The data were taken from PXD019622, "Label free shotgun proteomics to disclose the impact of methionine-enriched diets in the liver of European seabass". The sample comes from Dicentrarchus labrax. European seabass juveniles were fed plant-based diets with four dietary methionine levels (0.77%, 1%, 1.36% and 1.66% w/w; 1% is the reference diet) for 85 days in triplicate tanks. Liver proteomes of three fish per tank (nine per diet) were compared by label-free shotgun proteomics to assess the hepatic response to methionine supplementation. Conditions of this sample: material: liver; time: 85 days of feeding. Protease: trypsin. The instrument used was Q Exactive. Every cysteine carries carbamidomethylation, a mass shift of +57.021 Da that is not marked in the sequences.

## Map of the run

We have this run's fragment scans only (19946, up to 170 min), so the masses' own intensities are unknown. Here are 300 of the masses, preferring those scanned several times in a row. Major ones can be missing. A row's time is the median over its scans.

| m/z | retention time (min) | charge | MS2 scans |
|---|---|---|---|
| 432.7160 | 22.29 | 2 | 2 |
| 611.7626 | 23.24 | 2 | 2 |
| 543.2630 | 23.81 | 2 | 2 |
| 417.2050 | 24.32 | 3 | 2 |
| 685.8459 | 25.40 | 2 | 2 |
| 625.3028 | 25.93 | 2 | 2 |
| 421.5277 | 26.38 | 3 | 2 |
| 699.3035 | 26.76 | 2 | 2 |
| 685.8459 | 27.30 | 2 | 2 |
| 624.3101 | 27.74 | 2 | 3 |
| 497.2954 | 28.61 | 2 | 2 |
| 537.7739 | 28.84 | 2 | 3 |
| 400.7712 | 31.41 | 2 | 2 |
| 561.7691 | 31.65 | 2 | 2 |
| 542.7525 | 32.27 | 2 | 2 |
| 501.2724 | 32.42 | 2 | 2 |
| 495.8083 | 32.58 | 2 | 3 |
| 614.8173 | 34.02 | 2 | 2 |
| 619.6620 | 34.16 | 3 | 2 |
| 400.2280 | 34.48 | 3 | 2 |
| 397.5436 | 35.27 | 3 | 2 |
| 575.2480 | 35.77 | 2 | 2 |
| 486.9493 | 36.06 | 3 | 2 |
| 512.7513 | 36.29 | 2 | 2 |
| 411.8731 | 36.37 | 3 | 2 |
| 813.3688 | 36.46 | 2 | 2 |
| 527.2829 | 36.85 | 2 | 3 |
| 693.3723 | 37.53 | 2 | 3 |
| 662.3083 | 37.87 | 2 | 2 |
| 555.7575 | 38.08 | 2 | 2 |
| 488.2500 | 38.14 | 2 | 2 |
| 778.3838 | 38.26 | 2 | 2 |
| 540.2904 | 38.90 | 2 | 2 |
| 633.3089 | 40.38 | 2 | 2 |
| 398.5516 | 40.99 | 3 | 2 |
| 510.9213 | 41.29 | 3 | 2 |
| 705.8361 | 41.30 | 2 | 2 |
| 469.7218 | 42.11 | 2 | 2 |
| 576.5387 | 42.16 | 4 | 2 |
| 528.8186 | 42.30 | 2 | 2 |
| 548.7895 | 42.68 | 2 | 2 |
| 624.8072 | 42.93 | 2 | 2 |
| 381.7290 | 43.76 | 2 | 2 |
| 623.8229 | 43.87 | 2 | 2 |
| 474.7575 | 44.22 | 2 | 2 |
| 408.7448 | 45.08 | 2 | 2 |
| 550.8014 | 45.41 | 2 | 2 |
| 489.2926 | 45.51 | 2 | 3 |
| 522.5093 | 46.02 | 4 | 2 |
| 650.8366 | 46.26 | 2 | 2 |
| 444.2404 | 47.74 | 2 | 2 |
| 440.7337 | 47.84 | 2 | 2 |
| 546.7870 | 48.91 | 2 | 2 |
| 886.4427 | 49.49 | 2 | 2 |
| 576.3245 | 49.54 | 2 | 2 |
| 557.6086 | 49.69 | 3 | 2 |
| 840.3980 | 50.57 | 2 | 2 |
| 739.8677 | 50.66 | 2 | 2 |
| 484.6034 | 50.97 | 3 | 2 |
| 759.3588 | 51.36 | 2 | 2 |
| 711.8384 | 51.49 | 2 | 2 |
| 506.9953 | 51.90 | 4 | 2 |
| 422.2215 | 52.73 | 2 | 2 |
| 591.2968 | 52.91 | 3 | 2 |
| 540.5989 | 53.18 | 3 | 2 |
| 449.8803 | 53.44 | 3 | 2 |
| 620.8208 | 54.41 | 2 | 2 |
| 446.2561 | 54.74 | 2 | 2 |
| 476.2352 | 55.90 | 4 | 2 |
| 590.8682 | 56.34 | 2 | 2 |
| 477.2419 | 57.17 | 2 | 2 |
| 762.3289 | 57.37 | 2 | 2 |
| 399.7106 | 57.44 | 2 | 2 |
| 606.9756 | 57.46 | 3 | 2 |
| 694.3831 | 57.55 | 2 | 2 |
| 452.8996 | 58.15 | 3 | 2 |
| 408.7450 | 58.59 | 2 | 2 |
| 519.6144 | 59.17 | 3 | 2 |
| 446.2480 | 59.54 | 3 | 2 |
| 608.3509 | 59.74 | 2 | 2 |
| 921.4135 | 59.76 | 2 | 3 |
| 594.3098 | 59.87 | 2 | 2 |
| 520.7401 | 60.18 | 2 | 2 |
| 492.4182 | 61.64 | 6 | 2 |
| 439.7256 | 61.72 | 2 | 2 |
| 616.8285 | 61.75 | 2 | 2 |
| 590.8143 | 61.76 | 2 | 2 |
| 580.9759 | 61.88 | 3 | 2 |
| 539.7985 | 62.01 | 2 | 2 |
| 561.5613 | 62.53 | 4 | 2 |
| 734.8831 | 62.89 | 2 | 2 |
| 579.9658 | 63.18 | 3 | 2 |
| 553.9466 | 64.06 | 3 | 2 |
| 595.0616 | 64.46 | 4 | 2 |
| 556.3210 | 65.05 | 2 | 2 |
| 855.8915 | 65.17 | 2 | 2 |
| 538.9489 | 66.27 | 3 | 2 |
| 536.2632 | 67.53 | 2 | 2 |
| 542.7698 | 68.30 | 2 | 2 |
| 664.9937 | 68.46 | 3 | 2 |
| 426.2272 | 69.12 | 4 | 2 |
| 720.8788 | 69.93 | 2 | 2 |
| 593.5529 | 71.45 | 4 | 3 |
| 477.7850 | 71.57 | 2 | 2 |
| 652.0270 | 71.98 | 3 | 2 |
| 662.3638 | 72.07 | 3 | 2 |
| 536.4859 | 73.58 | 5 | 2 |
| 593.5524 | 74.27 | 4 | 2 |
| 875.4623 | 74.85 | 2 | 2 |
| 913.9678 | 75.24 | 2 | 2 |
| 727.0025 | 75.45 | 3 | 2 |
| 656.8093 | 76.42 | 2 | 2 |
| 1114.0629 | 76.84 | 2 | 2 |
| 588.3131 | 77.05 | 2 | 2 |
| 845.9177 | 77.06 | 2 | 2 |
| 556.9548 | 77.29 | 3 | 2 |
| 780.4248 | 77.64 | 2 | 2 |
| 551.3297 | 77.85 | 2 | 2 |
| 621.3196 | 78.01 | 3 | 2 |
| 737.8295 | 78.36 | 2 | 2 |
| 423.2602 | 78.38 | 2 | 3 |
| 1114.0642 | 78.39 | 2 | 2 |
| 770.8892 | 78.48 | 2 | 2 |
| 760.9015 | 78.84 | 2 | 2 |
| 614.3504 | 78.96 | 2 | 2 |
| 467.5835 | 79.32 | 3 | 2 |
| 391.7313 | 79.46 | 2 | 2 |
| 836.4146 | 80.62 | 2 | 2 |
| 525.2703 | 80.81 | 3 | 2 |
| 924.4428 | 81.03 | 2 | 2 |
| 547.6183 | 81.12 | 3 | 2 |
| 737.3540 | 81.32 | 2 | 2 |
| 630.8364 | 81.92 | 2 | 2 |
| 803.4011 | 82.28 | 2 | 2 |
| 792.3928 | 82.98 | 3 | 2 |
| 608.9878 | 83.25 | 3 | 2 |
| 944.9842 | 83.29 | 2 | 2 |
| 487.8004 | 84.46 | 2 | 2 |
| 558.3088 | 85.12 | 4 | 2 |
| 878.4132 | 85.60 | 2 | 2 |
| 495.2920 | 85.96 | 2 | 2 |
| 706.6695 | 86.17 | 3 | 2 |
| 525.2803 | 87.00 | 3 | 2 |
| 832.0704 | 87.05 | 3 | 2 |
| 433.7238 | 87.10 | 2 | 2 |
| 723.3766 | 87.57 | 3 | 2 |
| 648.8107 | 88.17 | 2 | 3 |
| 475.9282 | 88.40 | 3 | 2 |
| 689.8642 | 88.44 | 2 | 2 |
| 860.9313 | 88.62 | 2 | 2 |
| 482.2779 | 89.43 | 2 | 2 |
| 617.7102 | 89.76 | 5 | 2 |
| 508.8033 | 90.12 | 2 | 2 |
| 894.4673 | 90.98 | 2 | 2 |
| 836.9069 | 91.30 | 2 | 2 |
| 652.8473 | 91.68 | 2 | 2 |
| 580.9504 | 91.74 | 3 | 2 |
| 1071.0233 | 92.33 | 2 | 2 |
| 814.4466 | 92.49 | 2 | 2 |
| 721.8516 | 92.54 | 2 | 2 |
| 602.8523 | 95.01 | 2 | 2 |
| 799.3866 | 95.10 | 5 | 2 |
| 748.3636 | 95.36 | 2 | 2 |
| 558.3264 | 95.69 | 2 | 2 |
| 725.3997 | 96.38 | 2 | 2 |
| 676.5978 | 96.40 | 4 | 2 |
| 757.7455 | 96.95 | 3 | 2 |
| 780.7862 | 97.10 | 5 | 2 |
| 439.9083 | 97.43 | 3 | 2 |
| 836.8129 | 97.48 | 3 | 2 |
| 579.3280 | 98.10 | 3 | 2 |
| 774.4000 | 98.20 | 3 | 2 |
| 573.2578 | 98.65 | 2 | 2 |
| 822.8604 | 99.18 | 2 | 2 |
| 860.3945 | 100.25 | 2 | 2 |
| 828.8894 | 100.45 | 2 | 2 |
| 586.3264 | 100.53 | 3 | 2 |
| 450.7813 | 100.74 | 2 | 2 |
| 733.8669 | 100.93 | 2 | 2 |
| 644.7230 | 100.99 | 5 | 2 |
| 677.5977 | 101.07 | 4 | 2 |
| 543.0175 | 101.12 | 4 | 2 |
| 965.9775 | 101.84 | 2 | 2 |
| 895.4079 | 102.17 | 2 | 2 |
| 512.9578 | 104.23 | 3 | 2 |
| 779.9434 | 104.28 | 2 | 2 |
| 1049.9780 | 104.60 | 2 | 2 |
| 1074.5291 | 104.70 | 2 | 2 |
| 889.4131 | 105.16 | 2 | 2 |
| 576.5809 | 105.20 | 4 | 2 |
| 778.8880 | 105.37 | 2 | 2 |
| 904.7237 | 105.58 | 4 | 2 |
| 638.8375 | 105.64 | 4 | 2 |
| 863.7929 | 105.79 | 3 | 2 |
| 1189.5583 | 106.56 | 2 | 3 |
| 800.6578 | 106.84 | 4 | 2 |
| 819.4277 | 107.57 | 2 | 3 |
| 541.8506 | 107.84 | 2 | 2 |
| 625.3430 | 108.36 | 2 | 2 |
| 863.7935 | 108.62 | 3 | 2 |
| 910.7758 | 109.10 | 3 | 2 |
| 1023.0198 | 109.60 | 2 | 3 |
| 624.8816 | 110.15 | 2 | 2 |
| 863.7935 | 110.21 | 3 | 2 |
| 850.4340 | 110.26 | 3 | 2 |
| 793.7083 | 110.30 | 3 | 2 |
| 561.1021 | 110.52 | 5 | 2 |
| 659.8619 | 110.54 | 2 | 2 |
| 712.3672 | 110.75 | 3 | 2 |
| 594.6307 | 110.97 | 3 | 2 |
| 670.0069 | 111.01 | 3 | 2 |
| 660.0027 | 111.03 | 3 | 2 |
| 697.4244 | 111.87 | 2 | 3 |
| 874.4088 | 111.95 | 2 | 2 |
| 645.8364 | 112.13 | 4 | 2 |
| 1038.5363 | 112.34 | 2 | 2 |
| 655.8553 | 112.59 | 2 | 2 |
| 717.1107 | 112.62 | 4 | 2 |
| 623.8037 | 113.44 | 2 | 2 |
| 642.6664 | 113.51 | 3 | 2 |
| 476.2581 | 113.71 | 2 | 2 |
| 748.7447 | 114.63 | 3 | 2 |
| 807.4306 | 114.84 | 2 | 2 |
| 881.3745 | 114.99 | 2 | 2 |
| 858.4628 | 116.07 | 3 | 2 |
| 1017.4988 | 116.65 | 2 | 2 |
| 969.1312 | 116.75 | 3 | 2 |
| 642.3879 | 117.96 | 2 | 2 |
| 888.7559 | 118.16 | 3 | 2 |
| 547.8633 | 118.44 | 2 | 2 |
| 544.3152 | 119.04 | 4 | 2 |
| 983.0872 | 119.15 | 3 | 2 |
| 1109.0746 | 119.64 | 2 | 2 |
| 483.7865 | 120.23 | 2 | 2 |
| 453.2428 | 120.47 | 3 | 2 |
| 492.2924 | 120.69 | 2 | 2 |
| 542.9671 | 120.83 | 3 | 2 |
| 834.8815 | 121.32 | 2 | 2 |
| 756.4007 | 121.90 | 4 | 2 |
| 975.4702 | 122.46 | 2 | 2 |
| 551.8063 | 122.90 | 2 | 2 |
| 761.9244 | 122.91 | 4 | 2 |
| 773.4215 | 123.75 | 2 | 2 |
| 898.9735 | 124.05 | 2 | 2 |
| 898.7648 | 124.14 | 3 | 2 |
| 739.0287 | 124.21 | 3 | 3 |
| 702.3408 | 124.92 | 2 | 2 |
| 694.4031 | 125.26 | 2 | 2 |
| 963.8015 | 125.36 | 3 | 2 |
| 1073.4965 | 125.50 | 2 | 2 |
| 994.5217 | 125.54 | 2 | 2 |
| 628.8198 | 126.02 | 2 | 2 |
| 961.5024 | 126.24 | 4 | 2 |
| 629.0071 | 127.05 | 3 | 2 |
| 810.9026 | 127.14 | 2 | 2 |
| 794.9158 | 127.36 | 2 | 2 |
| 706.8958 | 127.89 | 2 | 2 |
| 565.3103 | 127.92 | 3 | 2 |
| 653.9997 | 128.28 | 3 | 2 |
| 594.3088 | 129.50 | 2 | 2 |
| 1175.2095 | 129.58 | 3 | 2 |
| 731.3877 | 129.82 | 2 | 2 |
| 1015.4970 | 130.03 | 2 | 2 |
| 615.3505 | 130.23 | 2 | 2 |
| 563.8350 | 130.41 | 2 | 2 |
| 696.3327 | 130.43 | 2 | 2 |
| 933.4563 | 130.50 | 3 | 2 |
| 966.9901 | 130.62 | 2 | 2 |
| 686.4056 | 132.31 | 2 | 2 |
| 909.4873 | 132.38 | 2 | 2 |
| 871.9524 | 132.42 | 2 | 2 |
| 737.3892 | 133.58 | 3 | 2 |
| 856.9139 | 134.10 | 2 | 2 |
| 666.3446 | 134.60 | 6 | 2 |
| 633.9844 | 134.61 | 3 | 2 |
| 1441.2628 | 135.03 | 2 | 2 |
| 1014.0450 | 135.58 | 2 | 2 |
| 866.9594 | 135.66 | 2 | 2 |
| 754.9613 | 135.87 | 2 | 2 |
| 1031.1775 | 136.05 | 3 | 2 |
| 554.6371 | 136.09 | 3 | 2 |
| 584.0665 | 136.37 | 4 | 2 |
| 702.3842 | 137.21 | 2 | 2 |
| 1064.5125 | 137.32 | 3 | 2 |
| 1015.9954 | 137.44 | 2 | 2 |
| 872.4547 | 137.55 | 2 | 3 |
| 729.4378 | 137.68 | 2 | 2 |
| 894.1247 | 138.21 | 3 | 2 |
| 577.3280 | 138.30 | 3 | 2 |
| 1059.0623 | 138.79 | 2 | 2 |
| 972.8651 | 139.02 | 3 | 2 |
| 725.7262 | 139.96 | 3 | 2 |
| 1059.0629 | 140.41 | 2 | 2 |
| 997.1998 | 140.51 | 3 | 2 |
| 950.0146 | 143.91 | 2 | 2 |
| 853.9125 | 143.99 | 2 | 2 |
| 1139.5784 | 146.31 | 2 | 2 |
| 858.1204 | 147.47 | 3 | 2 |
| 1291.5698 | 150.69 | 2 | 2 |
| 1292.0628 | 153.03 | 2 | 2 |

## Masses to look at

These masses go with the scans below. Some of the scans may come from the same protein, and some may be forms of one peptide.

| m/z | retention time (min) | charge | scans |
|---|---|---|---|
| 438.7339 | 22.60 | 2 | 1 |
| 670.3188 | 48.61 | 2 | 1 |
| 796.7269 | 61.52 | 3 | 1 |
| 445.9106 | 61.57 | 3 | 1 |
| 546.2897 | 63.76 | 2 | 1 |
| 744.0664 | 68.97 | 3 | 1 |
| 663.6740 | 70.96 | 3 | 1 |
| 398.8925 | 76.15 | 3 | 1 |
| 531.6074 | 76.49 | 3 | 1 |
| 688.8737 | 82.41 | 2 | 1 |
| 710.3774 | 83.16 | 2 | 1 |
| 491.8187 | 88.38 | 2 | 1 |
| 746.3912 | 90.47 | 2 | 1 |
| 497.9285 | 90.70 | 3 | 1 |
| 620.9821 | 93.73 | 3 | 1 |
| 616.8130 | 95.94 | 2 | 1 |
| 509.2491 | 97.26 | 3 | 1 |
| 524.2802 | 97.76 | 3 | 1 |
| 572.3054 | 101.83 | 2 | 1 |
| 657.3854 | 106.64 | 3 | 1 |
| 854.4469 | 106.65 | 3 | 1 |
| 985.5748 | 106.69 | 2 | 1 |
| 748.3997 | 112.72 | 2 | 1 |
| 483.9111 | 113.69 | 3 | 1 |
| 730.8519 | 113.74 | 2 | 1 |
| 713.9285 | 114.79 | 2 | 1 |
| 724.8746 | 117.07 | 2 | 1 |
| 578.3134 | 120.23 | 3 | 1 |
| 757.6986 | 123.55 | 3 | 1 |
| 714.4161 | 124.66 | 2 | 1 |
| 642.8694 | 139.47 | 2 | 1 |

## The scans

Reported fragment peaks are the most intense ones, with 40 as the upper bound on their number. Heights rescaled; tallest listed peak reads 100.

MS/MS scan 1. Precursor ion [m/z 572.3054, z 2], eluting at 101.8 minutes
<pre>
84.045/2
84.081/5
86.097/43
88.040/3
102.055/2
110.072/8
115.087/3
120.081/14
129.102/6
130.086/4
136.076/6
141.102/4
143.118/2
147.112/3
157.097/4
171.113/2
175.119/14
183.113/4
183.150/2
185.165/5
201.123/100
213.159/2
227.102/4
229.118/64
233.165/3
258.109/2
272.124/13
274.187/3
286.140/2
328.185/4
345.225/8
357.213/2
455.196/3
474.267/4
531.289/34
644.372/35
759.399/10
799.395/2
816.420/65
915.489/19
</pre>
Peak labels: [(175.12, "y1"), (274.19, "y2"), (345.23, "y3"), (474.27, "y4"), (531.29, "y5"), (644.37, "y6"), (759.40, "y7"), (816.42, "y8"), (915.49, "y9"), (229.12, "b2"), (328.19, "b3"), (88.04, "a1"), (201.12, "a2"), (129.10, "internal VG-28"), (143.12, "internal LG-28"), (157.10, "internal VG"), (171.11, "internal LG"), (185.17, "internal LV-28"), (213.16, "internal LV"), (258.11, "internal GEA"), (272.12, "internal VGD"), (286.14, "internal GDL"), (84.05, "imm(E-18)"), (86.10, "imm(L/I)"), (102.06, "imm(E)")]
Potential peptides:
#1 DLVGDLGEAVR (near certain)
From: Alpha-L-fucosidase (LOC127357702, A0A8C4H0D8)

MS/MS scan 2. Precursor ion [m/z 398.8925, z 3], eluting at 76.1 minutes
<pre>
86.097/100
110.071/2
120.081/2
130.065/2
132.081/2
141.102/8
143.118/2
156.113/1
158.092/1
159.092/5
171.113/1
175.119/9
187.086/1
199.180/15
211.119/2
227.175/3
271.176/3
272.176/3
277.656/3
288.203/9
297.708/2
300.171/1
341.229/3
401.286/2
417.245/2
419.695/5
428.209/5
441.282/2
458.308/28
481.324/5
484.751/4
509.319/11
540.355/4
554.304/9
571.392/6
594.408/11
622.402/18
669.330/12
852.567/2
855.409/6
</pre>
Peak labels: [(175.12, "y1"), (288.20, "y2"), (417.25, "y3"), (554.30, "y4"), (277.66, "y4^2"), (669.33, "y5"), (855.41, "y6"), (428.21, "y6^2"), (484.75, "y7^2"), (227.18, "b2"), (158.09, "y1-17"), (271.18, "y2-17"), (419.70, "y6-17^2"), (199.18, "a2"), (272.18, "internal LW-28"), (300.17, "internal LW"), (86.10, "imm(L/I)"), (110.07, "imm(H)"), (159.09, "imm(W)")]
Potential peptides:
#1 IILWDHELR (near certain)
From: Echinoderm microtubule-associated protein-like 4 (LOC127361214, A0A8P4GBP2)

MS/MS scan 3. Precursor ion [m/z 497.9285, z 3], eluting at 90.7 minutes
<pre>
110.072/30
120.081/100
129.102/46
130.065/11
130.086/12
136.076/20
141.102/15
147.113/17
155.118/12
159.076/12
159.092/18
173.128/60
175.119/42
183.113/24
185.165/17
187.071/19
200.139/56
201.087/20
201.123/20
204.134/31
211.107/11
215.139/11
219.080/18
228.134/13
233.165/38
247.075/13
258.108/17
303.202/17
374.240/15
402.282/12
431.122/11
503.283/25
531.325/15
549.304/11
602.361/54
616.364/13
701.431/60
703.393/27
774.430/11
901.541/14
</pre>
Peak labels: [(147.11, "y1"), (204.13, "y2"), (303.20, "y3"), (374.24, "y4"), (503.28, "y5"), (616.36, "y6"), (703.39, "y7"), (774.43, "y8"), (129.10, "y1-18"), (130.09, "y1-17"), (233.17, "a2"), (228.13, "internal AVG"), (258.11, "internal GEA"), (120.08, "imm(F)")]
Potential peptides:
#1 FIGEAEAASIEAVGK (near certain)
From: Flotillin (LOC127363465, A0A8P4KI06)

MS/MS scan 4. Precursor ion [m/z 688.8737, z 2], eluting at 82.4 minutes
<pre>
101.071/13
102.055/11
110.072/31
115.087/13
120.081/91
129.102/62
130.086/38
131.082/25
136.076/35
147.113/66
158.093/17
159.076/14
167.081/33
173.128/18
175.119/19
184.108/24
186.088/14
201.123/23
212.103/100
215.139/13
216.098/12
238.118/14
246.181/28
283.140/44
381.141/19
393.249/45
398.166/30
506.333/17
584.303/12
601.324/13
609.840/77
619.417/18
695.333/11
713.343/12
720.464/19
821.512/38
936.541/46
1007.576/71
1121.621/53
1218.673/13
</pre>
Peak labels: [(147.11, "y1"), (246.18, "y2"), (393.25, "y3"), (506.33, "y4"), (619.42, "y5"), (720.46, "y6"), (821.51, "y7"), (936.54, "y8"), (1007.58, "y9"), (1121.62, "y10"), (1218.67, "y11"), (609.84, "y11^2"), (159.08, "b2"), (129.10, "y1-18"), (130.09, "y1-17"), (601.32, "y11-17^2"), (238.12, "b3-18"), (131.08, "a2"), (158.09, "internal NA-28"), (184.11, "internal PN-28"), (186.09, "internal NA"), (212.10, "internal PN"), (215.14, "internal TI"), (283.14, "internal PNA"), (398.17, "internal PNAD"), (120.08, "imm(F)")]
Potential peptides:
#1 ASPNADTTILFVK (near certain)
From: Translocon-associated protein subunit alpha (A0A8P4KQ96)

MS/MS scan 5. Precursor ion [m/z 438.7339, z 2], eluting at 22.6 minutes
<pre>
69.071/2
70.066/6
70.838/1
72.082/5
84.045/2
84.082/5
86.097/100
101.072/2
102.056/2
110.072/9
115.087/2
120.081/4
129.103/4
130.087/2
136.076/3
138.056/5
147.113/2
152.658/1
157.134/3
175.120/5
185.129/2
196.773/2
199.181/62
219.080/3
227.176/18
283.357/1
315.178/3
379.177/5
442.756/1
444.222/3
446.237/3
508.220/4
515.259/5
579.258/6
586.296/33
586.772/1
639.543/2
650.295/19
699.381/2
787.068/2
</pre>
Peak labels: [(175.12, "y1"), (379.18, "y3"), (508.22, "y4"), (579.26, "y5"), (650.30, "y6"), (227.18, "b2"), (315.18, "y3-64"), (444.22, "y4-64"), (515.26, "y5-64"), (586.30, "y6-64"), (699.38, "y7-64"), (199.18, "a2"), (157.13, "internal IA-28"), (185.13, "internal IA"), (84.05, "imm(E-18)"), (86.10, "imm(L/I)"), (102.06, "imm(E)")]
Potential peptides:
#1 LIAAEM[+15.9949]GR (near certain)
From: ethanolamine kinase (LOC127352879, A0A8P4G6S4)

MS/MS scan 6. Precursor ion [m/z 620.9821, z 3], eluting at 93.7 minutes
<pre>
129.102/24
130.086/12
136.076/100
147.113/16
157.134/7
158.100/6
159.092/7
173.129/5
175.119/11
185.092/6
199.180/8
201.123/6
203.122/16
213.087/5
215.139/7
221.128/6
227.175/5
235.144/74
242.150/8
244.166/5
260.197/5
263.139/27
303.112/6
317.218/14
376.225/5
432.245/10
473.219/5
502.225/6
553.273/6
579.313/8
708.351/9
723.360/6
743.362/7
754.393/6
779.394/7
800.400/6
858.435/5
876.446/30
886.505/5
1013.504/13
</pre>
Peak labels: [(147.11, "y1"), (260.20, "y2"), (317.22, "y3"), (432.25, "y4"), (579.31, "y5"), (708.35, "y6"), (779.39, "y7"), (876.45, "y8"), (1013.50, "y9"), (743.36, "y14^2"), (263.14, "b2"), (376.23, "b3"), (129.10, "y1-18"), (130.09, "y1-17"), (858.44, "y8-18"), (235.14, "a2"), (242.15, "internal LAG"), (303.11, "internal GMN"), (136.08, "imm(Y)")]
Potential peptides:
#1 YVLAGMNVHPAEFDGLK (near certain)
From: Protein disulfide-isomerase A5 (pdia5, A0A8C4E663)

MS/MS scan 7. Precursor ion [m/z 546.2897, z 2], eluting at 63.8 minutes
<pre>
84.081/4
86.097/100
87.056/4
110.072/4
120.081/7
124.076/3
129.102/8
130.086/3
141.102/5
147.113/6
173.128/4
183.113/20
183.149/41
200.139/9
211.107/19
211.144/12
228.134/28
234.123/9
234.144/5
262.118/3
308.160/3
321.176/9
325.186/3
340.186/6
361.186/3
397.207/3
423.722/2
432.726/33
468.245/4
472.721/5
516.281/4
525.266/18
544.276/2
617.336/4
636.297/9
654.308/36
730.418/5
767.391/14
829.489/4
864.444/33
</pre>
Peak labels: [(147.11, "y1"), (234.14, "y2"), (321.18, "y3"), (468.25, "y4"), (525.27, "y5"), (654.31, "y6"), (767.39, "y7"), (864.44, "y8"), (432.73, "y8^2"), (228.13, "b2"), (325.19, "b3"), (129.10, "y1-18"), (130.09, "y1-17"), (636.30, "y6-18"), (423.72, "y8-18^2"), (211.11, "b2-17"), (308.16, "b3-17"), (200.14, "a2"), (183.15, "internal PI-28"), (211.14, "internal PI"), (340.19, "internal PIE"), (397.21, "internal PIEG"), (544.28, "internal PIEGF"), (84.08, "imm(K-17)"), (86.10, "imm(L/I)"), (87.06, "imm(N)"), (120.08, "imm(F)")]
Potential peptides:
#1 INPIEGFSSK (near certain)
From: Cytochrome c oxidase subunit 4 (LOC127377540, A0A8C4HR45)

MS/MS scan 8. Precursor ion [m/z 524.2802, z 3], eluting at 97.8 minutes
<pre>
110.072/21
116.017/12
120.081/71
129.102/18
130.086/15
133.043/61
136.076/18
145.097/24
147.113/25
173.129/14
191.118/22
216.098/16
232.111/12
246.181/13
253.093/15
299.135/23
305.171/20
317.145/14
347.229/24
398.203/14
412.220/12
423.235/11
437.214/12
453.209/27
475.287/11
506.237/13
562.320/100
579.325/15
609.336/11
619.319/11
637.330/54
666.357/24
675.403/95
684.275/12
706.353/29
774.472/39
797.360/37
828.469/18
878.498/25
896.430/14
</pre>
Peak labels: [(147.11, "y1"), (246.18, "y2"), (347.23, "y3"), (475.29, "y4"), (562.32, "y5"), (675.40, "y6"), (774.47, "y7"), (453.21, "b4"), (637.33, "b6"), (797.36, "b7"), (896.43, "b8"), (129.10, "y1-18"), (130.09, "y1-17"), (506.24, "b5-18"), (619.32, "b6-18"), (173.13, "a2"), (609.34, "a6"), (216.10, "internal SQ"), (253.09, "internal HD"), (299.14, "internal SQT-18"), (317.15, "internal SQT"), (437.21, "internal LHDA"), (110.07, "imm(H)"), (133.04, "imm(C(cam))")]
Potential peptides:
#1 SLHDALCVLSQTVK (near certain)
From: T-complex protein 1 subunit beta (cct2, A0A8C4HNT2)

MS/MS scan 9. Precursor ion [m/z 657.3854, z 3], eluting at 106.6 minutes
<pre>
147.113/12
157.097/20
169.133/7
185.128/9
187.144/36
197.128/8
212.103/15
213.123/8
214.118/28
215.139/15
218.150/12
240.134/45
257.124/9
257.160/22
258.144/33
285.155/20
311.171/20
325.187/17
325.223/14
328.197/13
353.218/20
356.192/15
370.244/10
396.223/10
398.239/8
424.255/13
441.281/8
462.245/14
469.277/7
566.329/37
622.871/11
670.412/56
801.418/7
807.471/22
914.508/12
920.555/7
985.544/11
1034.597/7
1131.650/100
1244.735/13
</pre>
Peak labels: [(147.11, "y1"), (218.15, "y2"), (670.41, "y6"), (807.47, "y7"), (920.56, "y8"), (1034.60, "y9"), (1131.65, "y10"), (566.33, "y10^2"), (1244.74, "y11"), (622.87, "y11^2"), (157.10, "b2"), (258.14, "b3"), (240.13, "b3-18"), (353.22, "b4-18"), (424.26, "b5-18"), (185.13, "internal IA"), (187.14, "internal TI-28"), (197.13, "internal TI-18"), (212.10, "internal PN"), (214.12, "internal GGV"), (215.14, "internal TI"), (257.12, "internal AAGG"), (285.16, "internal AGGV"), (325.19, "internal LPN"), (462.25, "internal PNIH")]
Potential peptides:
#1 GVTIAAGGVLPNIHPELLAK (near certain)
From: MacroH2A.1 histone (LOC127364742, A0A8C4ESS2)

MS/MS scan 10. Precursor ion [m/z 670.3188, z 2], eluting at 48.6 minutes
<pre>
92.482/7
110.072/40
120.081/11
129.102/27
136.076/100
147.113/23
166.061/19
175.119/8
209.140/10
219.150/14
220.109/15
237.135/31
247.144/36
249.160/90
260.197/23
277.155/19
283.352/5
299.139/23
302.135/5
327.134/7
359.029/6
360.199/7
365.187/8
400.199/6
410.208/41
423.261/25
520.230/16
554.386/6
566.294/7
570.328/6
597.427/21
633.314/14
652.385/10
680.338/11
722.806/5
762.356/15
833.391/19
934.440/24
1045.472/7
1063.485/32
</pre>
Peak labels: [(175.12, "y1"), (360.20, "y4"), (520.23, "y5"), (633.31, "y6"), (762.36, "y7"), (833.39, "y8"), (934.44, "y9"), (1063.49, "y10"), (277.16, "b2"), (1045.47, "y10-18"), (249.16, "a2"), (302.14, "internal ETA"), (136.08, "imm(Y)")]
Potential peptides:
#1 YIETAELCGGAR (near certain)
From: Dynamin-1-like protein (dnm1l, A0A8C4IMG3)

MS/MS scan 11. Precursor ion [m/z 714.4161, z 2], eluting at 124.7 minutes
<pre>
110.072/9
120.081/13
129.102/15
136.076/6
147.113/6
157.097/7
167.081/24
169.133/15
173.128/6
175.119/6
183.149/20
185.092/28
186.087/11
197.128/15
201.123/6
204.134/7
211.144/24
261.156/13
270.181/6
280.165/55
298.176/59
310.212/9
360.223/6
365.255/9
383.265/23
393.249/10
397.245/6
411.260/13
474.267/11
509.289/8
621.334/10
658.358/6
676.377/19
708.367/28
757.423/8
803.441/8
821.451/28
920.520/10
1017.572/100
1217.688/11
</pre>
Peak labels: [(147.11, "y1"), (204.13, "y2"), (261.16, "y3"), (360.22, "y4"), (474.27, "y5"), (621.33, "y6"), (708.37, "y7"), (821.45, "y8"), (920.52, "y9"), (1017.57, "y10"), (509.29, "y10^2"), (1217.69, "y12"), (211.14, "b2"), (298.18, "b3"), (411.26, "b4"), (129.10, "y1-18"), (803.44, "y8-18"), (280.17, "b3-18"), (393.25, "b4-18"), (183.15, "a2"), (270.18, "a3"), (383.27, "a4"), (157.10, "internal VG"), (167.08, "internal PS-18"), (169.13, "internal PV-28"), (173.13, "internal SL-28"), (185.09, "internal PS"), (197.13, "internal PV"), (201.12, "internal SL"), (310.21, "internal LPV"), (397.25, "internal SLPV"), (658.36, "internal PVISFN"), (120.08, "imm(F)")]
Potential peptides:
#1 IPSLPVISFNVGGK (near certain)
From: Peptidase A1 domain-containing protein (napsa, A0A8C4DUY8)

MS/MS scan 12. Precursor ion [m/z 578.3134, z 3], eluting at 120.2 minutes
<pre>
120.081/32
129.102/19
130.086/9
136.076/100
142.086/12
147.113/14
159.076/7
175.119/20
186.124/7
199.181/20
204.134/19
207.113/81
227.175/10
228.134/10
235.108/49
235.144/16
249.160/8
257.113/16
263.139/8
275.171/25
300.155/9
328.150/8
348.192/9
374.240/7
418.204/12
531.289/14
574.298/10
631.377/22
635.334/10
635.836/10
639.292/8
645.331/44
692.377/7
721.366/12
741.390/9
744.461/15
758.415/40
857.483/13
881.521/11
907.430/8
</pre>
Peak labels: [(175.12, "y1"), (418.20, "y3"), (531.29, "y4"), (645.33, "y5"), (758.42, "y6"), (857.48, "y7"), (263.14, "b2"), (741.39, "y6-17"), (235.14, "a2"), (136.08, "imm(Y)")]
Potential peptides:
#1 VYLNADSLVLNLQDR (near certain)
From: Prohibitin (A0A8C4DYI6)

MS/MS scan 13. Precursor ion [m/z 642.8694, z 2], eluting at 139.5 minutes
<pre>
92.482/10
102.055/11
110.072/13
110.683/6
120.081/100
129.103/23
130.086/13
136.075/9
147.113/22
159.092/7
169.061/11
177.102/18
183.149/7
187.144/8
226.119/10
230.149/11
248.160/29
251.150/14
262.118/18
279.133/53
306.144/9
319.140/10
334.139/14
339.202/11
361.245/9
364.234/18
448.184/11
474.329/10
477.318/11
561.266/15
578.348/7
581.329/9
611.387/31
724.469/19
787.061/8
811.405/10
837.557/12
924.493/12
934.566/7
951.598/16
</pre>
Peak labels: [(147.11, "y1"), (248.16, "y2"), (361.25, "y3"), (474.33, "y4"), (611.39, "y5"), (724.47, "y6"), (837.56, "y7"), (951.60, "y8"), (578.35, "y10^2"), (334.14, "b3"), (448.18, "b4"), (561.27, "b5"), (811.41, "b7"), (924.49, "b8"), (129.10, "y1-18"), (130.09, "y1-17"), (230.15, "y2-18"), (934.57, "y8-17"), (169.06, "b2-18"), (102.06, "a1"), (306.14, "a3"), (251.15, "internal LH"), (262.12, "internal FN"), (319.14, "internal GFN"), (364.23, "internal LLH"), (477.32, "internal LLHL"), (110.07, "imm(H)"), (120.08, "imm(F)")]
Potential peptides:
#1 [+42.0106]-SGFNLLHLITK (near certain)
From: Peptide-methionine (R)-S-oxide reductase (msrb3, A0A8P4G9N3)

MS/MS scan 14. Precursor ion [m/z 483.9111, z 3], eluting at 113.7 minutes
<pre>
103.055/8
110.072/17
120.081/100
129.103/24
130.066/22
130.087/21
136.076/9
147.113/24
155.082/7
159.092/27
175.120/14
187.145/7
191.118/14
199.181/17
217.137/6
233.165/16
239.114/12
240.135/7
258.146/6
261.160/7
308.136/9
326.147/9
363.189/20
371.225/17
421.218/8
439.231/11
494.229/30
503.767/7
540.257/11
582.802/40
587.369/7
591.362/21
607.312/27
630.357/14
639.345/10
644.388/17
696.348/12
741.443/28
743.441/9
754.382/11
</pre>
Peak labels: [(147.11, "y1"), (363.19, "y3"), (494.23, "y4"), (607.31, "y5"), (754.38, "y6"), (239.11, "b2"), (326.15, "b3"), (439.23, "b4"), (696.35, "b6"), (129.10, "y1-18"), (130.09, "y1-17"), (258.15, "y2-18"), (308.14, "b3-18"), (421.22, "b4-18"), (233.17, "internal FL-28"), (261.16, "internal FL"), (110.07, "imm(H)"), (120.08, "imm(F)"), (159.09, "imm(W)")]
Potential peptides:
#1 THSLWAFLMSEK (near certain)
From: Myotubularin phosphatase domain-containing protein (mtmr6, A0A8C4EMU4)

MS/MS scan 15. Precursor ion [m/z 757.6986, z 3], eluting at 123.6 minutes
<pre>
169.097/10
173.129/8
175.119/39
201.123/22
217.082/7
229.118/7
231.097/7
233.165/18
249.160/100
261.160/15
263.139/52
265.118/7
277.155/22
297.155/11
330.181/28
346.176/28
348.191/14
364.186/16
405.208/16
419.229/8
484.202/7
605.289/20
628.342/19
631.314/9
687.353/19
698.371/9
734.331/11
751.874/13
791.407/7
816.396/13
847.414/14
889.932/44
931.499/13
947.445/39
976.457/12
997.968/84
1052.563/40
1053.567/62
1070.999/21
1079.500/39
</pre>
Peak labels: [(175.12, "y1"), (405.21, "y3"), (605.29, "y5"), (734.33, "y6"), (847.41, "y7"), (976.46, "y8"), (687.35, "y11^2"), (751.87, "y12^2"), (816.40, "y13^2"), (889.93, "y14^2"), (947.45, "y15^2"), (997.97, "y16^2"), (1079.50, "y17^2"), (277.16, "b2"), (249.16, "a2"), (217.08, "internal TD"), (231.10, "internal ET"), (265.12, "internal YT")]
Potential peptides:
#1 IYTDFEEIRQEIEAETER (near certain)
From: Dynamin-1-like protein (dnm1l, A0A8C4IMG3)

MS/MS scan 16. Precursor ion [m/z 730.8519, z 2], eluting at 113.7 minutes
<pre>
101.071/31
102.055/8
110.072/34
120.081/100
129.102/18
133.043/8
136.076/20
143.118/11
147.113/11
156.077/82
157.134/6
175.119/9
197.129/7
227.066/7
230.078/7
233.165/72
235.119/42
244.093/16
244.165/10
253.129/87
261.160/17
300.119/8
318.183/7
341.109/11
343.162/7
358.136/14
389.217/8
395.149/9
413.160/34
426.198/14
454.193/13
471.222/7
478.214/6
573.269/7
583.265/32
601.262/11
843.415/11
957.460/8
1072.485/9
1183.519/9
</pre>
Peak labels: none
Potential peptides: unidentified

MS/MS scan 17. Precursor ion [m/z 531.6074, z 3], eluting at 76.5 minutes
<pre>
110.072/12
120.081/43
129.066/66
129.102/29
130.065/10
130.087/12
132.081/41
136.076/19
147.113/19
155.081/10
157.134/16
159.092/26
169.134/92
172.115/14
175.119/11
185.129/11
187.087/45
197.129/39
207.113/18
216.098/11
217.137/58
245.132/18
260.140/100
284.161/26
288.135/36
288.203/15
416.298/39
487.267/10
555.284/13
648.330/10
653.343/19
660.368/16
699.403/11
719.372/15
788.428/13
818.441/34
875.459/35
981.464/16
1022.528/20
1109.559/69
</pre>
Peak labels: [(147.11, "y1"), (416.30, "y3"), (660.37, "y5"), (788.43, "y6"), (875.46, "y7"), (1022.53, "y8"), (1109.56, "y9"), (555.28, "y9^2"), (653.34, "y11^2"), (288.14, "b2"), (129.10, "y1-18"), (130.09, "y1-17"), (260.14, "a2"), (169.13, "internal PV-28"), (197.13, "internal PV"), (216.10, "internal SQ"), (284.16, "internal PVS"), (120.08, "imm(F)"), (159.09, "imm(W)")]
Potential peptides:
#1 TWPVSFSQEDLRK (near certain)
From: Peptide-methionine (R)-S-oxide reductase (msrb3, A0A8P4G9N3)

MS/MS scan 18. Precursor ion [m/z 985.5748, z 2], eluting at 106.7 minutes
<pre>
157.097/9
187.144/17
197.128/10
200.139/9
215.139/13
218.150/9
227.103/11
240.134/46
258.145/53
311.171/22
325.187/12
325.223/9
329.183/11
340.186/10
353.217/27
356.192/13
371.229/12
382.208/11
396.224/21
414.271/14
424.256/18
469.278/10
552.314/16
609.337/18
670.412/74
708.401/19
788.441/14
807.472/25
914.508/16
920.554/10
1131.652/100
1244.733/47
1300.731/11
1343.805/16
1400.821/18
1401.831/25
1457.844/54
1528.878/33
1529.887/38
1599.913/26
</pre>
The same neutral mass as scan 9, at another charge and at about the same time. Recurring here: scan 9's b2, b3, y2, y6, y7, y8, y10 and y11.
Peak labels: [(218.15, "y2"), (670.41, "y6"), (807.47, "y7"), (920.55, "y8"), (1131.65, "y10"), (1244.73, "y11"), (1343.81, "y12"), (1400.82, "y13"), (1457.84, "y14"), (1528.88, "y15"), (1599.91, "y16"), (157.10, "b2"), (258.15, "b3"), (371.23, "b4"), (1300.73, "b14"), (200.14, "y2-18"), (240.13, "b3-18"), (353.22, "b4-18"), (424.26, "b5-18"), (552.31, "b7-18"), (609.34, "b8-18"), (708.40, "b9-18"), (187.14, "internal TI-28"), (197.13, "internal TI-18"), (215.14, "internal TI"), (227.10, "internal PE"), (325.19, "internal LPN"), (340.19, "internal PEL"), (1401.83, "y13 isotope"), (1529.89, "y15 isotope")]
Potential peptides:
#1 GVTIAAGGVLPNIHPELLAK (near certain)
From: MacroH2A.1 histone (LOC127364742, A0A8C4ESS2)

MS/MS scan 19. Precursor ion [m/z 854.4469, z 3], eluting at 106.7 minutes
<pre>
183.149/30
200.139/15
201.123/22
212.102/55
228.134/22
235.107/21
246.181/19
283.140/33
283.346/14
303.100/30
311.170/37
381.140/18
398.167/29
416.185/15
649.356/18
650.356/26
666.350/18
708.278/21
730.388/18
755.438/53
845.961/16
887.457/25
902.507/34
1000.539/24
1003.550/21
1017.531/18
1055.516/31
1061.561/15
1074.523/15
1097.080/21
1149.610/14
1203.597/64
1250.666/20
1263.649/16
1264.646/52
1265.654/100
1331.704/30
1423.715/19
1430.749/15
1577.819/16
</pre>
Relative to scan 4, the neutral mass is about 1184.59 Da heavier. The peaks in common include that scan's y2. Moved by the same mass: that scan's y1 to 1331.70 (y12 here), y3 to 1577.82 (y14 here).
Peak labels: [(246.18, "y2"), (755.44, "y7"), (902.51, "y8"), (1017.53, "y9"), (1203.60, "y11"), (1331.70, "y12"), (666.35, "y12^2"), (1430.75, "y13"), (1577.82, "y14"), (845.96, "y15^2"), (1003.55, "y18^2"), (228.13, "a3"), (283.14, "internal PNA"), (398.17, "internal PNAD")]
Potential peptides:
#1 ASPNADTTILFVKGEDFPANNIVK (very likely)
From: Translocon-associated protein subunit alpha (A0A8P4KQ96)

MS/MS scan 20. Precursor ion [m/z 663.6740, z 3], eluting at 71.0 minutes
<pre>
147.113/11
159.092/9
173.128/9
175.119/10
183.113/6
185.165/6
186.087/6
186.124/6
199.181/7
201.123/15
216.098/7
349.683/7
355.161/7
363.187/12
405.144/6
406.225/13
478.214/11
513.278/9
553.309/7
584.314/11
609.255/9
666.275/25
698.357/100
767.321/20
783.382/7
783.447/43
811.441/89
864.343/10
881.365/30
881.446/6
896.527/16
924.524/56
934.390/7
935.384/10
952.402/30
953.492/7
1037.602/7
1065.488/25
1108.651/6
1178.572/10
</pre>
Peak labels: [(147.11, "y1"), (363.19, "y3"), (478.21, "y4"), (609.26, "y5"), (666.28, "y6"), (767.32, "y7"), (881.37, "y8"), (952.40, "y9"), (1065.49, "y10"), (1178.57, "y11"), (513.28, "b4"), (584.31, "b5"), (698.36, "b6"), (349.68, "b6^2"), (811.44, "b7"), (406.23, "b7^2"), (924.52, "b8"), (1037.60, "b9"), (1108.65, "b10"), (864.34, "y8-17"), (934.39, "y9-18"), (935.38, "y9-17"), (783.45, "a7"), (896.53, "a8"), (186.09, "internal NA"), (216.10, "internal NT"), (405.14, "internal TGMD")]
Potential peptides:
#1 RLENANILIANTGMDTDK (near certain)
From: T-complex protein 1 subunit beta (cct2, A0A8C4HNT2)

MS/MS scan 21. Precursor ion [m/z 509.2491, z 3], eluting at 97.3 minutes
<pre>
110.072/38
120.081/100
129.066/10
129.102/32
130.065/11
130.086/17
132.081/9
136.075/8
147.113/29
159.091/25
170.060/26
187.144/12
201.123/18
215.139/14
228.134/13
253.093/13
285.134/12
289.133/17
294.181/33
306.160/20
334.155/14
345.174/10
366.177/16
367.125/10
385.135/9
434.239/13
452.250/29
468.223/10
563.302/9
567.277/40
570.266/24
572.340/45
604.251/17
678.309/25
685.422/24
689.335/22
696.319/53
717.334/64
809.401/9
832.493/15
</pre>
Peak labels: [(147.11, "y1"), (294.18, "y2"), (452.25, "y4"), (567.28, "y5"), (696.32, "y6"), (809.40, "y7"), (366.18, "b3"), (570.27, "b5"), (717.33, "b6"), (129.10, "y1-18"), (130.09, "y1-17"), (434.24, "y4-18"), (678.31, "y6-18"), (201.12, "a2"), (689.34, "a6"), (253.09, "internal DH"), (285.13, "internal HF"), (110.07, "imm(H)"), (120.08, "imm(F)")]
Potential peptides:
#1 IDHFGFLEDGTFK (near certain)
From: Lysosomal Pro-X carboxypeptidase (A0A8C4P071)

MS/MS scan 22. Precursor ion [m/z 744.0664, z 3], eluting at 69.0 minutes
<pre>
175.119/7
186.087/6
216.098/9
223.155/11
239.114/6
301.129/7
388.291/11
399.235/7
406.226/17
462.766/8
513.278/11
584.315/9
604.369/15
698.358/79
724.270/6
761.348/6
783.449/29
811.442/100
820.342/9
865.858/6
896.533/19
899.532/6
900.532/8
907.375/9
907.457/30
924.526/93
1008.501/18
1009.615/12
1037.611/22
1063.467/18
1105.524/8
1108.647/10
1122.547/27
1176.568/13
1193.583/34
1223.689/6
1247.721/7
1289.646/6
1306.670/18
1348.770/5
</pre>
Compared with scan 20, the neutral mass is about 241.18 Da heavier. The peaks in common include that scan's b4, b5, b6, b7, b7^2, b8, b9 and b10. Moved by the same mass: that scan's y1 to 388.29 (y3 here), y3 to 604.37 (y5 here), y6 to 907.46 (y8 here), y7 to 1008.50 (y9 here), y8 to 1122.55 (y10 here).
Peak labels: [(388.29, "y3"), (604.37, "y5"), (907.46, "y8"), (1008.50, "y9"), (1122.55, "y10"), (1193.58, "y11"), (1306.67, "y12"), (399.24, "b3"), (513.28, "b4"), (584.32, "b5"), (698.36, "b6"), (811.44, "b7"), (406.23, "b7^2"), (924.53, "b8"), (462.77, "b8^2"), (1037.61, "b9"), (1108.65, "b10"), (1105.52, "y10-17"), (1289.65, "y12-17"), (783.45, "a7"), (896.53, "a8"), (1009.62, "a9"), (186.09, "internal NA"), (216.10, "internal NT")]
Potential peptides:
#1 RLENANILIANTGMDTDKIK (near certain)
From: T-complex protein 1 subunit beta (cct2, A0A8C4HNT2)

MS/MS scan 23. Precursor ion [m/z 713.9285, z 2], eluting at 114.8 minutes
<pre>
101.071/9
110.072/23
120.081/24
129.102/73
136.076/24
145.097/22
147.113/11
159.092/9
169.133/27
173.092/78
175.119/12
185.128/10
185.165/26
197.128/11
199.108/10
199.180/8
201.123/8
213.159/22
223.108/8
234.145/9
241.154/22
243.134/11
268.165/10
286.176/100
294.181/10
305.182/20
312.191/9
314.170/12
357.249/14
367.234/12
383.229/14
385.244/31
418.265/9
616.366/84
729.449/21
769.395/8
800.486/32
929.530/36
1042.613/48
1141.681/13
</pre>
Peak labels: [(147.11, "y1"), (234.15, "y2"), (305.18, "y3"), (418.27, "y4"), (616.37, "y6"), (729.45, "y7"), (800.49, "y8"), (929.53, "y9"), (1042.61, "y10"), (1141.68, "y11"), (173.09, "b2"), (286.18, "b3"), (385.24, "b4"), (129.10, "y1-18"), (268.17, "b3-18"), (367.23, "b4-18"), (145.10, "a2"), (357.25, "a4"), (185.13, "internal AL"), (185.17, "internal LV-28"), (199.11, "internal PT"), (213.16, "internal LV"), (243.13, "internal LE"), (294.18, "internal LPT-18"), (312.19, "internal LPT"), (314.17, "internal LEA"), (383.23, "internal ALPT")]
Potential peptides:
#1 TALVLEALPTIASK (near certain)
From: a variant or close relative of Flotillin (LOC127363465, A0A8P4KI06)

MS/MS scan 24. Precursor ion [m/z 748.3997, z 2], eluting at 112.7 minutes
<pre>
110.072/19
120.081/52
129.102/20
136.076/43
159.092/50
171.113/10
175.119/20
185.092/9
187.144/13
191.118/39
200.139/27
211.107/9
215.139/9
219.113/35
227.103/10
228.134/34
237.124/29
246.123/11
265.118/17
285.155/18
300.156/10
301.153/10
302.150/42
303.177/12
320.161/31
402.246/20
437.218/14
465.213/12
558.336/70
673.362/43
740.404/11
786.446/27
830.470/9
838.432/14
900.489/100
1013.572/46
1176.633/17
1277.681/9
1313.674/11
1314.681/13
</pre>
Peak labels: [(175.12, "y1"), (303.18, "y3"), (402.25, "y4"), (558.34, "y6"), (673.36, "y7"), (786.45, "y8"), (900.49, "y9"), (1013.57, "y10"), (1176.63, "y11"), (1277.68, "y12"), (219.11, "b2"), (320.16, "b3"), (302.15, "b3-18"), (465.21, "b4-18"), (191.12, "a2"), (171.11, "internal VA"), (200.14, "internal IN-28"), (228.13, "internal IN"), (237.12, "internal TY-28"), (265.12, "internal TY"), (120.08, "imm(F)"), (136.08, "imm(Y)")]
Potential peptides:
#1 AFTYINLDGVVAGR (near certain)
From: Transferrin receptor protein 1 (A0A8C4GG21)

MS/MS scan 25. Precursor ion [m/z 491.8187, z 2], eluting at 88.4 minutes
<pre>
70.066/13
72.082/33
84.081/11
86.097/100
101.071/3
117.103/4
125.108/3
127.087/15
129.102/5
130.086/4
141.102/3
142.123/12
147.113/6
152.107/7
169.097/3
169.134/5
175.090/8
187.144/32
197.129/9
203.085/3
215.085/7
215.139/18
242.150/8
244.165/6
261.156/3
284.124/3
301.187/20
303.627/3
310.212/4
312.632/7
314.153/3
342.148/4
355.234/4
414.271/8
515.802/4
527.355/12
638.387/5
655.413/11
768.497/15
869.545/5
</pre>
Peak labels: [(147.11, "y1"), (244.17, "y2"), (301.19, "y3"), (414.27, "y4"), (527.36, "y5"), (655.41, "y6"), (768.50, "y7"), (869.55, "y8"), (215.14, "b2"), (129.10, "y1-18"), (130.09, "y1-17"), (638.39, "y6-17"), (197.13, "b2-18"), (310.21, "b3-18"), (187.14, "a2"), (242.15, "internal LQ"), (355.23, "internal LQL"), (70.07, "imm(P)"), (84.08, "imm(K-17)"), (86.10, "imm(L/I)"), (101.07, "imm(Q)")]
Potential peptides:
#1 LTLQLLGPK (near certain)
From: Alpha-L-fucosidase (LOC127357702, A0A8C4H0D8)

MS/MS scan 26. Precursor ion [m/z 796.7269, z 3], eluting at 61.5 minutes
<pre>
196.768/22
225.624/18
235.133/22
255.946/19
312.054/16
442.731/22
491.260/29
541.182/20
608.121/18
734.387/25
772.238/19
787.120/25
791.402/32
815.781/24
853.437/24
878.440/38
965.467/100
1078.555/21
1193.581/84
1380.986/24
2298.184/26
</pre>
Peak labels: [(491.26, "y4"), (734.39, "y7"), (791.40, "y8"), (878.44, "y9"), (965.47, "y10"), (1078.56, "y11"), (1193.58, "y12"), (853.44, "b8")]
Potential peptides:
#1 TPVKEPNSENVDISSGSGVTGWK (very likely)
From: small monomeric GTPase (rab10, A0A8P4K5R2)

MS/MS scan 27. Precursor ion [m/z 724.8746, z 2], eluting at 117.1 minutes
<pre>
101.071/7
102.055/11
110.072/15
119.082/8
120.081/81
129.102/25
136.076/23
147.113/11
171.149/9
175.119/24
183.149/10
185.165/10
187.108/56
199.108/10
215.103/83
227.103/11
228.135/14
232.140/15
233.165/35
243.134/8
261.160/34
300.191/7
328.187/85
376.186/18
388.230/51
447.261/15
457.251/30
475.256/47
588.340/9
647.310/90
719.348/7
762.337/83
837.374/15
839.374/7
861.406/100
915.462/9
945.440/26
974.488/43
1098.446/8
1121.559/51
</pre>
Peak labels: [(175.12, "y1"), (232.14, "y2"), (388.23, "y4"), (647.31, "y7"), (762.34, "y8"), (861.41, "y9"), (974.49, "y10"), (1121.56, "y11"), (215.10, "b2"), (328.19, "b3"), (475.26, "b4"), (588.34, "b5"), (187.11, "a2"), (300.19, "a3"), (447.26, "a4"), (233.17, "internal IF-28"), (261.16, "internal IF"), (120.08, "imm(F)")]
Potential peptides:
#1 DVIFLVDGSDGVGR (near certain)
From: Collagen type VI alpha 3 chain (A0A8C4H2E7)

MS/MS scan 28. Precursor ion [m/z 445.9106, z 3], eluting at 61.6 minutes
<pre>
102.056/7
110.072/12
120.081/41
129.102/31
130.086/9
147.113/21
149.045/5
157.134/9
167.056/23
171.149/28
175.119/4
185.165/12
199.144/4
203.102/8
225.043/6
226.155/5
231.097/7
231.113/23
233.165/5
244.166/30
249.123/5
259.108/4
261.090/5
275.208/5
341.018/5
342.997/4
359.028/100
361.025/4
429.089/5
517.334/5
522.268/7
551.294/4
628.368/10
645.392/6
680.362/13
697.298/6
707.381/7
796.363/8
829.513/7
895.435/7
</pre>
Peak labels: [(147.11, "y1"), (275.21, "y2"), (517.33, "y4"), (645.39, "y5"), (829.51, "y7"), (129.10, "y1-18"), (130.09, "y1-17"), (628.37, "y5-17"), (259.11, "b2-18"), (102.06, "a1"), (249.12, "a2"), (120.08, "imm(F)")]
Potential peptides:
#1 EFTEALQELKK (near certain)
From: MacroH2A.1 histone (LOC127364742, A0A8C4ESS2)

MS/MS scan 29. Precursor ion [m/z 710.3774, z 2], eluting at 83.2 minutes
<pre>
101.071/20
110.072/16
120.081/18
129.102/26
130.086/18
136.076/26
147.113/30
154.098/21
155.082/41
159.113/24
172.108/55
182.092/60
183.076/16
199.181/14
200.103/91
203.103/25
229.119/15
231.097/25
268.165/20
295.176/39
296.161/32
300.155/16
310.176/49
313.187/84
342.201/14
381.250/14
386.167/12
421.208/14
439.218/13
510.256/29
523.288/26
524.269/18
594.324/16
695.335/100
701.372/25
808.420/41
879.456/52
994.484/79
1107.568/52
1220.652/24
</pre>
Peak labels: [(147.11, "y1"), (310.18, "y2"), (439.22, "y3"), (510.26, "y4"), (695.34, "y6"), (808.42, "y7"), (879.46, "y8"), (994.48, "y9"), (1107.57, "y10"), (1220.65, "y11"), (200.10, "b2"), (313.19, "b3"), (129.10, "y1-18"), (130.09, "y1-17"), (421.21, "y3-18"), (182.09, "b2-18"), (183.08, "b2-17"), (295.18, "b3-18"), (296.16, "b3-17"), (523.29, "b5-18"), (524.27, "b5-17"), (594.32, "b6-18"), (101.07, "a1"), (172.11, "a2"), (701.37, "p-18^2"), (229.12, "internal ID"), (300.16, "internal IDA"), (342.20, "internal IID"), (386.17, "internal GQAE"), (136.08, "imm(Y)")]
Potential peptides:
#1 QAIIDAIGQAEYK (near certain)
From: Collagen type VI alpha 3 chain (A0A8C4H2E7)

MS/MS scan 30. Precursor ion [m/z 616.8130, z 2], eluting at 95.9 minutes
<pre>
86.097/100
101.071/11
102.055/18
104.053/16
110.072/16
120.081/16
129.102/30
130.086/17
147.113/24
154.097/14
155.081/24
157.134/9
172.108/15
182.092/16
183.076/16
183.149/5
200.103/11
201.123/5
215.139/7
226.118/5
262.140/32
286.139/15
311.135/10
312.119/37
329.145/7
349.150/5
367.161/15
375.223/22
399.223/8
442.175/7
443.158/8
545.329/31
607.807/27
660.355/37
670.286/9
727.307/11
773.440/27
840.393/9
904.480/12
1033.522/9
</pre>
Peak labels: [(147.11, "y1"), (262.14, "y2"), (375.22, "y3"), (545.33, "y5"), (660.36, "y6"), (773.44, "y7"), (904.48, "y8"), (1033.52, "y9"), (200.10, "b2"), (329.15, "b3"), (129.10, "y1-18"), (130.09, "y1-17"), (182.09, "b2-18"), (183.08, "b2-17"), (311.14, "b3-18"), (312.12, "b3-17"), (442.18, "b4-18"), (443.16, "b4-17"), (670.29, "b6-18"), (727.31, "b7-18"), (840.39, "b8-18"), (101.07, "a1"), (172.11, "a2"), (607.81, "p-18^2"), (286.14, "internal LDG"), (399.22, "internal LDGL"), (86.10, "imm(L/I)"), (102.06, "imm(E)"), (104.05, "imm(M)")]
Potential peptides:
#1 QAEMLDGLLDK (near certain)
From: Adenylate kinase 2, mitochondrial (AK2, A0A8C4GWE1)

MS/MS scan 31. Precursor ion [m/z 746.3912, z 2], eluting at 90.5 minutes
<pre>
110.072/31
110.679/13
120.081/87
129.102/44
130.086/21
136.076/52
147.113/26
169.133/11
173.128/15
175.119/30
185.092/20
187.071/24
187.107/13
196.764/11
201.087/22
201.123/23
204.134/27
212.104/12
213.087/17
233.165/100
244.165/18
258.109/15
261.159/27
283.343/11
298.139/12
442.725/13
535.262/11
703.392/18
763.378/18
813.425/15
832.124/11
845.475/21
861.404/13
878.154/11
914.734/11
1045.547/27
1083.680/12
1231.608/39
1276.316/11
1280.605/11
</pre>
Same neutral mass as scan 3, in a different charge state and at about the same time. Recurring here: that scan's y1, y2 and y7.
Peak labels: [(147.11, "y1"), (204.13, "y2"), (703.39, "y7"), (845.48, "y9"), (1045.55, "y11"), (1231.61, "y13"), (261.16, "b2"), (129.10, "y1-18"), (130.09, "y1-17"), (187.11, "y2-17"), (233.17, "a2"), (173.13, "internal SI-28"), (187.07, "internal GE"), (201.09, "internal EA"), (201.12, "internal SI"), (258.11, "internal GEA"), (120.08, "imm(F)")]
Potential peptides:
#1 FIGEAEAASIEAVGK (very likely)
From: Flotillin (LOC127363465, A0A8P4KI06)

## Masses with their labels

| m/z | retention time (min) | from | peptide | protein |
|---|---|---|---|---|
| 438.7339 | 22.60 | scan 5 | LIAAEM[+15.9949]GR | ethanolamine kinase (A0A8P4G6S4) |
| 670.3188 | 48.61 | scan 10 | YIETAELCGGAR | dnm1l |
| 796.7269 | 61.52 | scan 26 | TPVKEPNSENVDISSGSGVTGWK | rab10 |
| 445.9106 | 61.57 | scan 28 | EFTEALQELKK | MacroH2A.1 histone (A0A8C4ESS2) |
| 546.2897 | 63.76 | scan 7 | INPIEGFSSK | Cytochrome c oxidase subunit 4 (A0A8C4HR45) |
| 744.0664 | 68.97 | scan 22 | RLENANILIANTGMDTDKIK | cct2 |
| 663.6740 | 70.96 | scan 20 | RLENANILIANTGMDTDK | cct2 |
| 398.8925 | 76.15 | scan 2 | IILWDHELR | Echinoderm microtubule-associated protein-like 4 (A0A8P4GBP2) |
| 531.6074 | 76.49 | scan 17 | TWPVSFSQEDLRK | msrb3 |
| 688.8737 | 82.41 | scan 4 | ASPNADTTILFVK | Translocon-associated protein subunit alpha (A0A8P4KQ96) |
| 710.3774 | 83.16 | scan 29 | QAIIDAIGQAEYK | Collagen type VI alpha 3 chain (A0A8C4H2E7) |
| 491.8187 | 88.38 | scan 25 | LTLQLLGPK | Alpha-L-fucosidase (A0A8C4H0D8) |
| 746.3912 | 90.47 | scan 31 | FIGEAEAASIEAVGK | Flotillin (A0A8P4KI06) |
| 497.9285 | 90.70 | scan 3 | FIGEAEAASIEAVGK | Flotillin (A0A8P4KI06) |
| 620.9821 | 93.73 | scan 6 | YVLAGMNVHPAEFDGLK | pdia5 |
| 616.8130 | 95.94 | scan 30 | QAEMLDGLLDK | AK2 |
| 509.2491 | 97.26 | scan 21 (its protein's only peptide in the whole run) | IDHFGFLEDGTFK | Lysosomal Pro-X carboxypeptidase (A0A8C4P071) (rests on one peptide) |
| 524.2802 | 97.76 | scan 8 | SLHDALCVLSQTVK | cct2 |
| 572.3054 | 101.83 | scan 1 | DLVGDLGEAVR | Alpha-L-fucosidase (A0A8C4H0D8) |
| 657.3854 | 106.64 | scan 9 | GVTIAAGGVLPNIHPELLAK | MacroH2A.1 histone (A0A8C4ESS2) |
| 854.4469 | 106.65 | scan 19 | ASPNADTTILFVKGEDFPANNIVK | Translocon-associated protein subunit alpha (A0A8P4KQ96) |
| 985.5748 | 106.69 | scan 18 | GVTIAAGGVLPNIHPELLAK | MacroH2A.1 histone (A0A8C4ESS2) |
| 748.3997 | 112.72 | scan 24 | AFTYINLDGVVAGR | Transferrin receptor protein 1 (A0A8C4GG21) |
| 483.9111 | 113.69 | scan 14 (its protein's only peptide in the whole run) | THSLWAFLMSEK | mtmr6 (rests on one peptide) |
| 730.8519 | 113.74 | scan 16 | no label | - |
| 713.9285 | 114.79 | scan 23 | TALVLEALPTIASK | a variant or close relative of Flotillin (A0A8P4KI06) |
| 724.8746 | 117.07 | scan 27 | DVIFLVDGSDGVGR | Collagen type VI alpha 3 chain (A0A8C4H2E7) |
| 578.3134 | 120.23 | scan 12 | VYLNADSLVLNLQDR | Prohibitin (A0A8C4DYI6) |
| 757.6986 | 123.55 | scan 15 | IYTDFEEIRQEIEAETER | dnm1l |
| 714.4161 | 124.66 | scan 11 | IPSLPVISFNVGGK | napsa |
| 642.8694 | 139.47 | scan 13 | [+42.0106]-SGFNLLHLITK | msrb3 |

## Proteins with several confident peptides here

- Scans 1 and 25: 2 peptides of Alpha-L-fucosidase (LOC127357702, A0A8C4H0D8). These scans cover residues 157-167 and 400-408 of its 458 residues.
- Scans 3, 23 and 31: 2 peptides of Flotillin (LOC127363465, A0A8P4KI06) or of its close relatives.
- Scans 4 and 19: 2 peptides of Translocon-associated protein subunit alpha (A0A8P4KQ96). These scans cover residues 81-104 of its 288 residues.
- Scans 8, 20 and 22: 3 peptides of T-complex protein 1 subunit beta (cct2, A0A8C4HNT2). These scans cover residues 232-251 and 390-403 of its 536 residues.
- Scans 9, 18 and 28: 2 peptides of MacroH2A.1 histone (LOC127364742, A0A8C4ESS2). These scans cover residues 111-130 and 248-258 of its 380 residues.
- Scans 10 and 15: 2 peptides of Dynamin-1-like protein (dnm1l, A0A8C4IMG3). These scans cover residues 109-126 and 363-374 of its 731 residues.
- Scans 13 and 17: 2 peptides of Peptide-methionine (R)-S-oxide reductase (msrb3, A0A8P4G9N3). These scans cover residues 61-71 and 92-104 of its 247 residues.
- Scans 27 and 29: 2 peptides of Collagen type VI alpha 3 chain (A0A8C4H2E7). These scans cover residues 837-850 and 1512-1524 of its 2961 residues.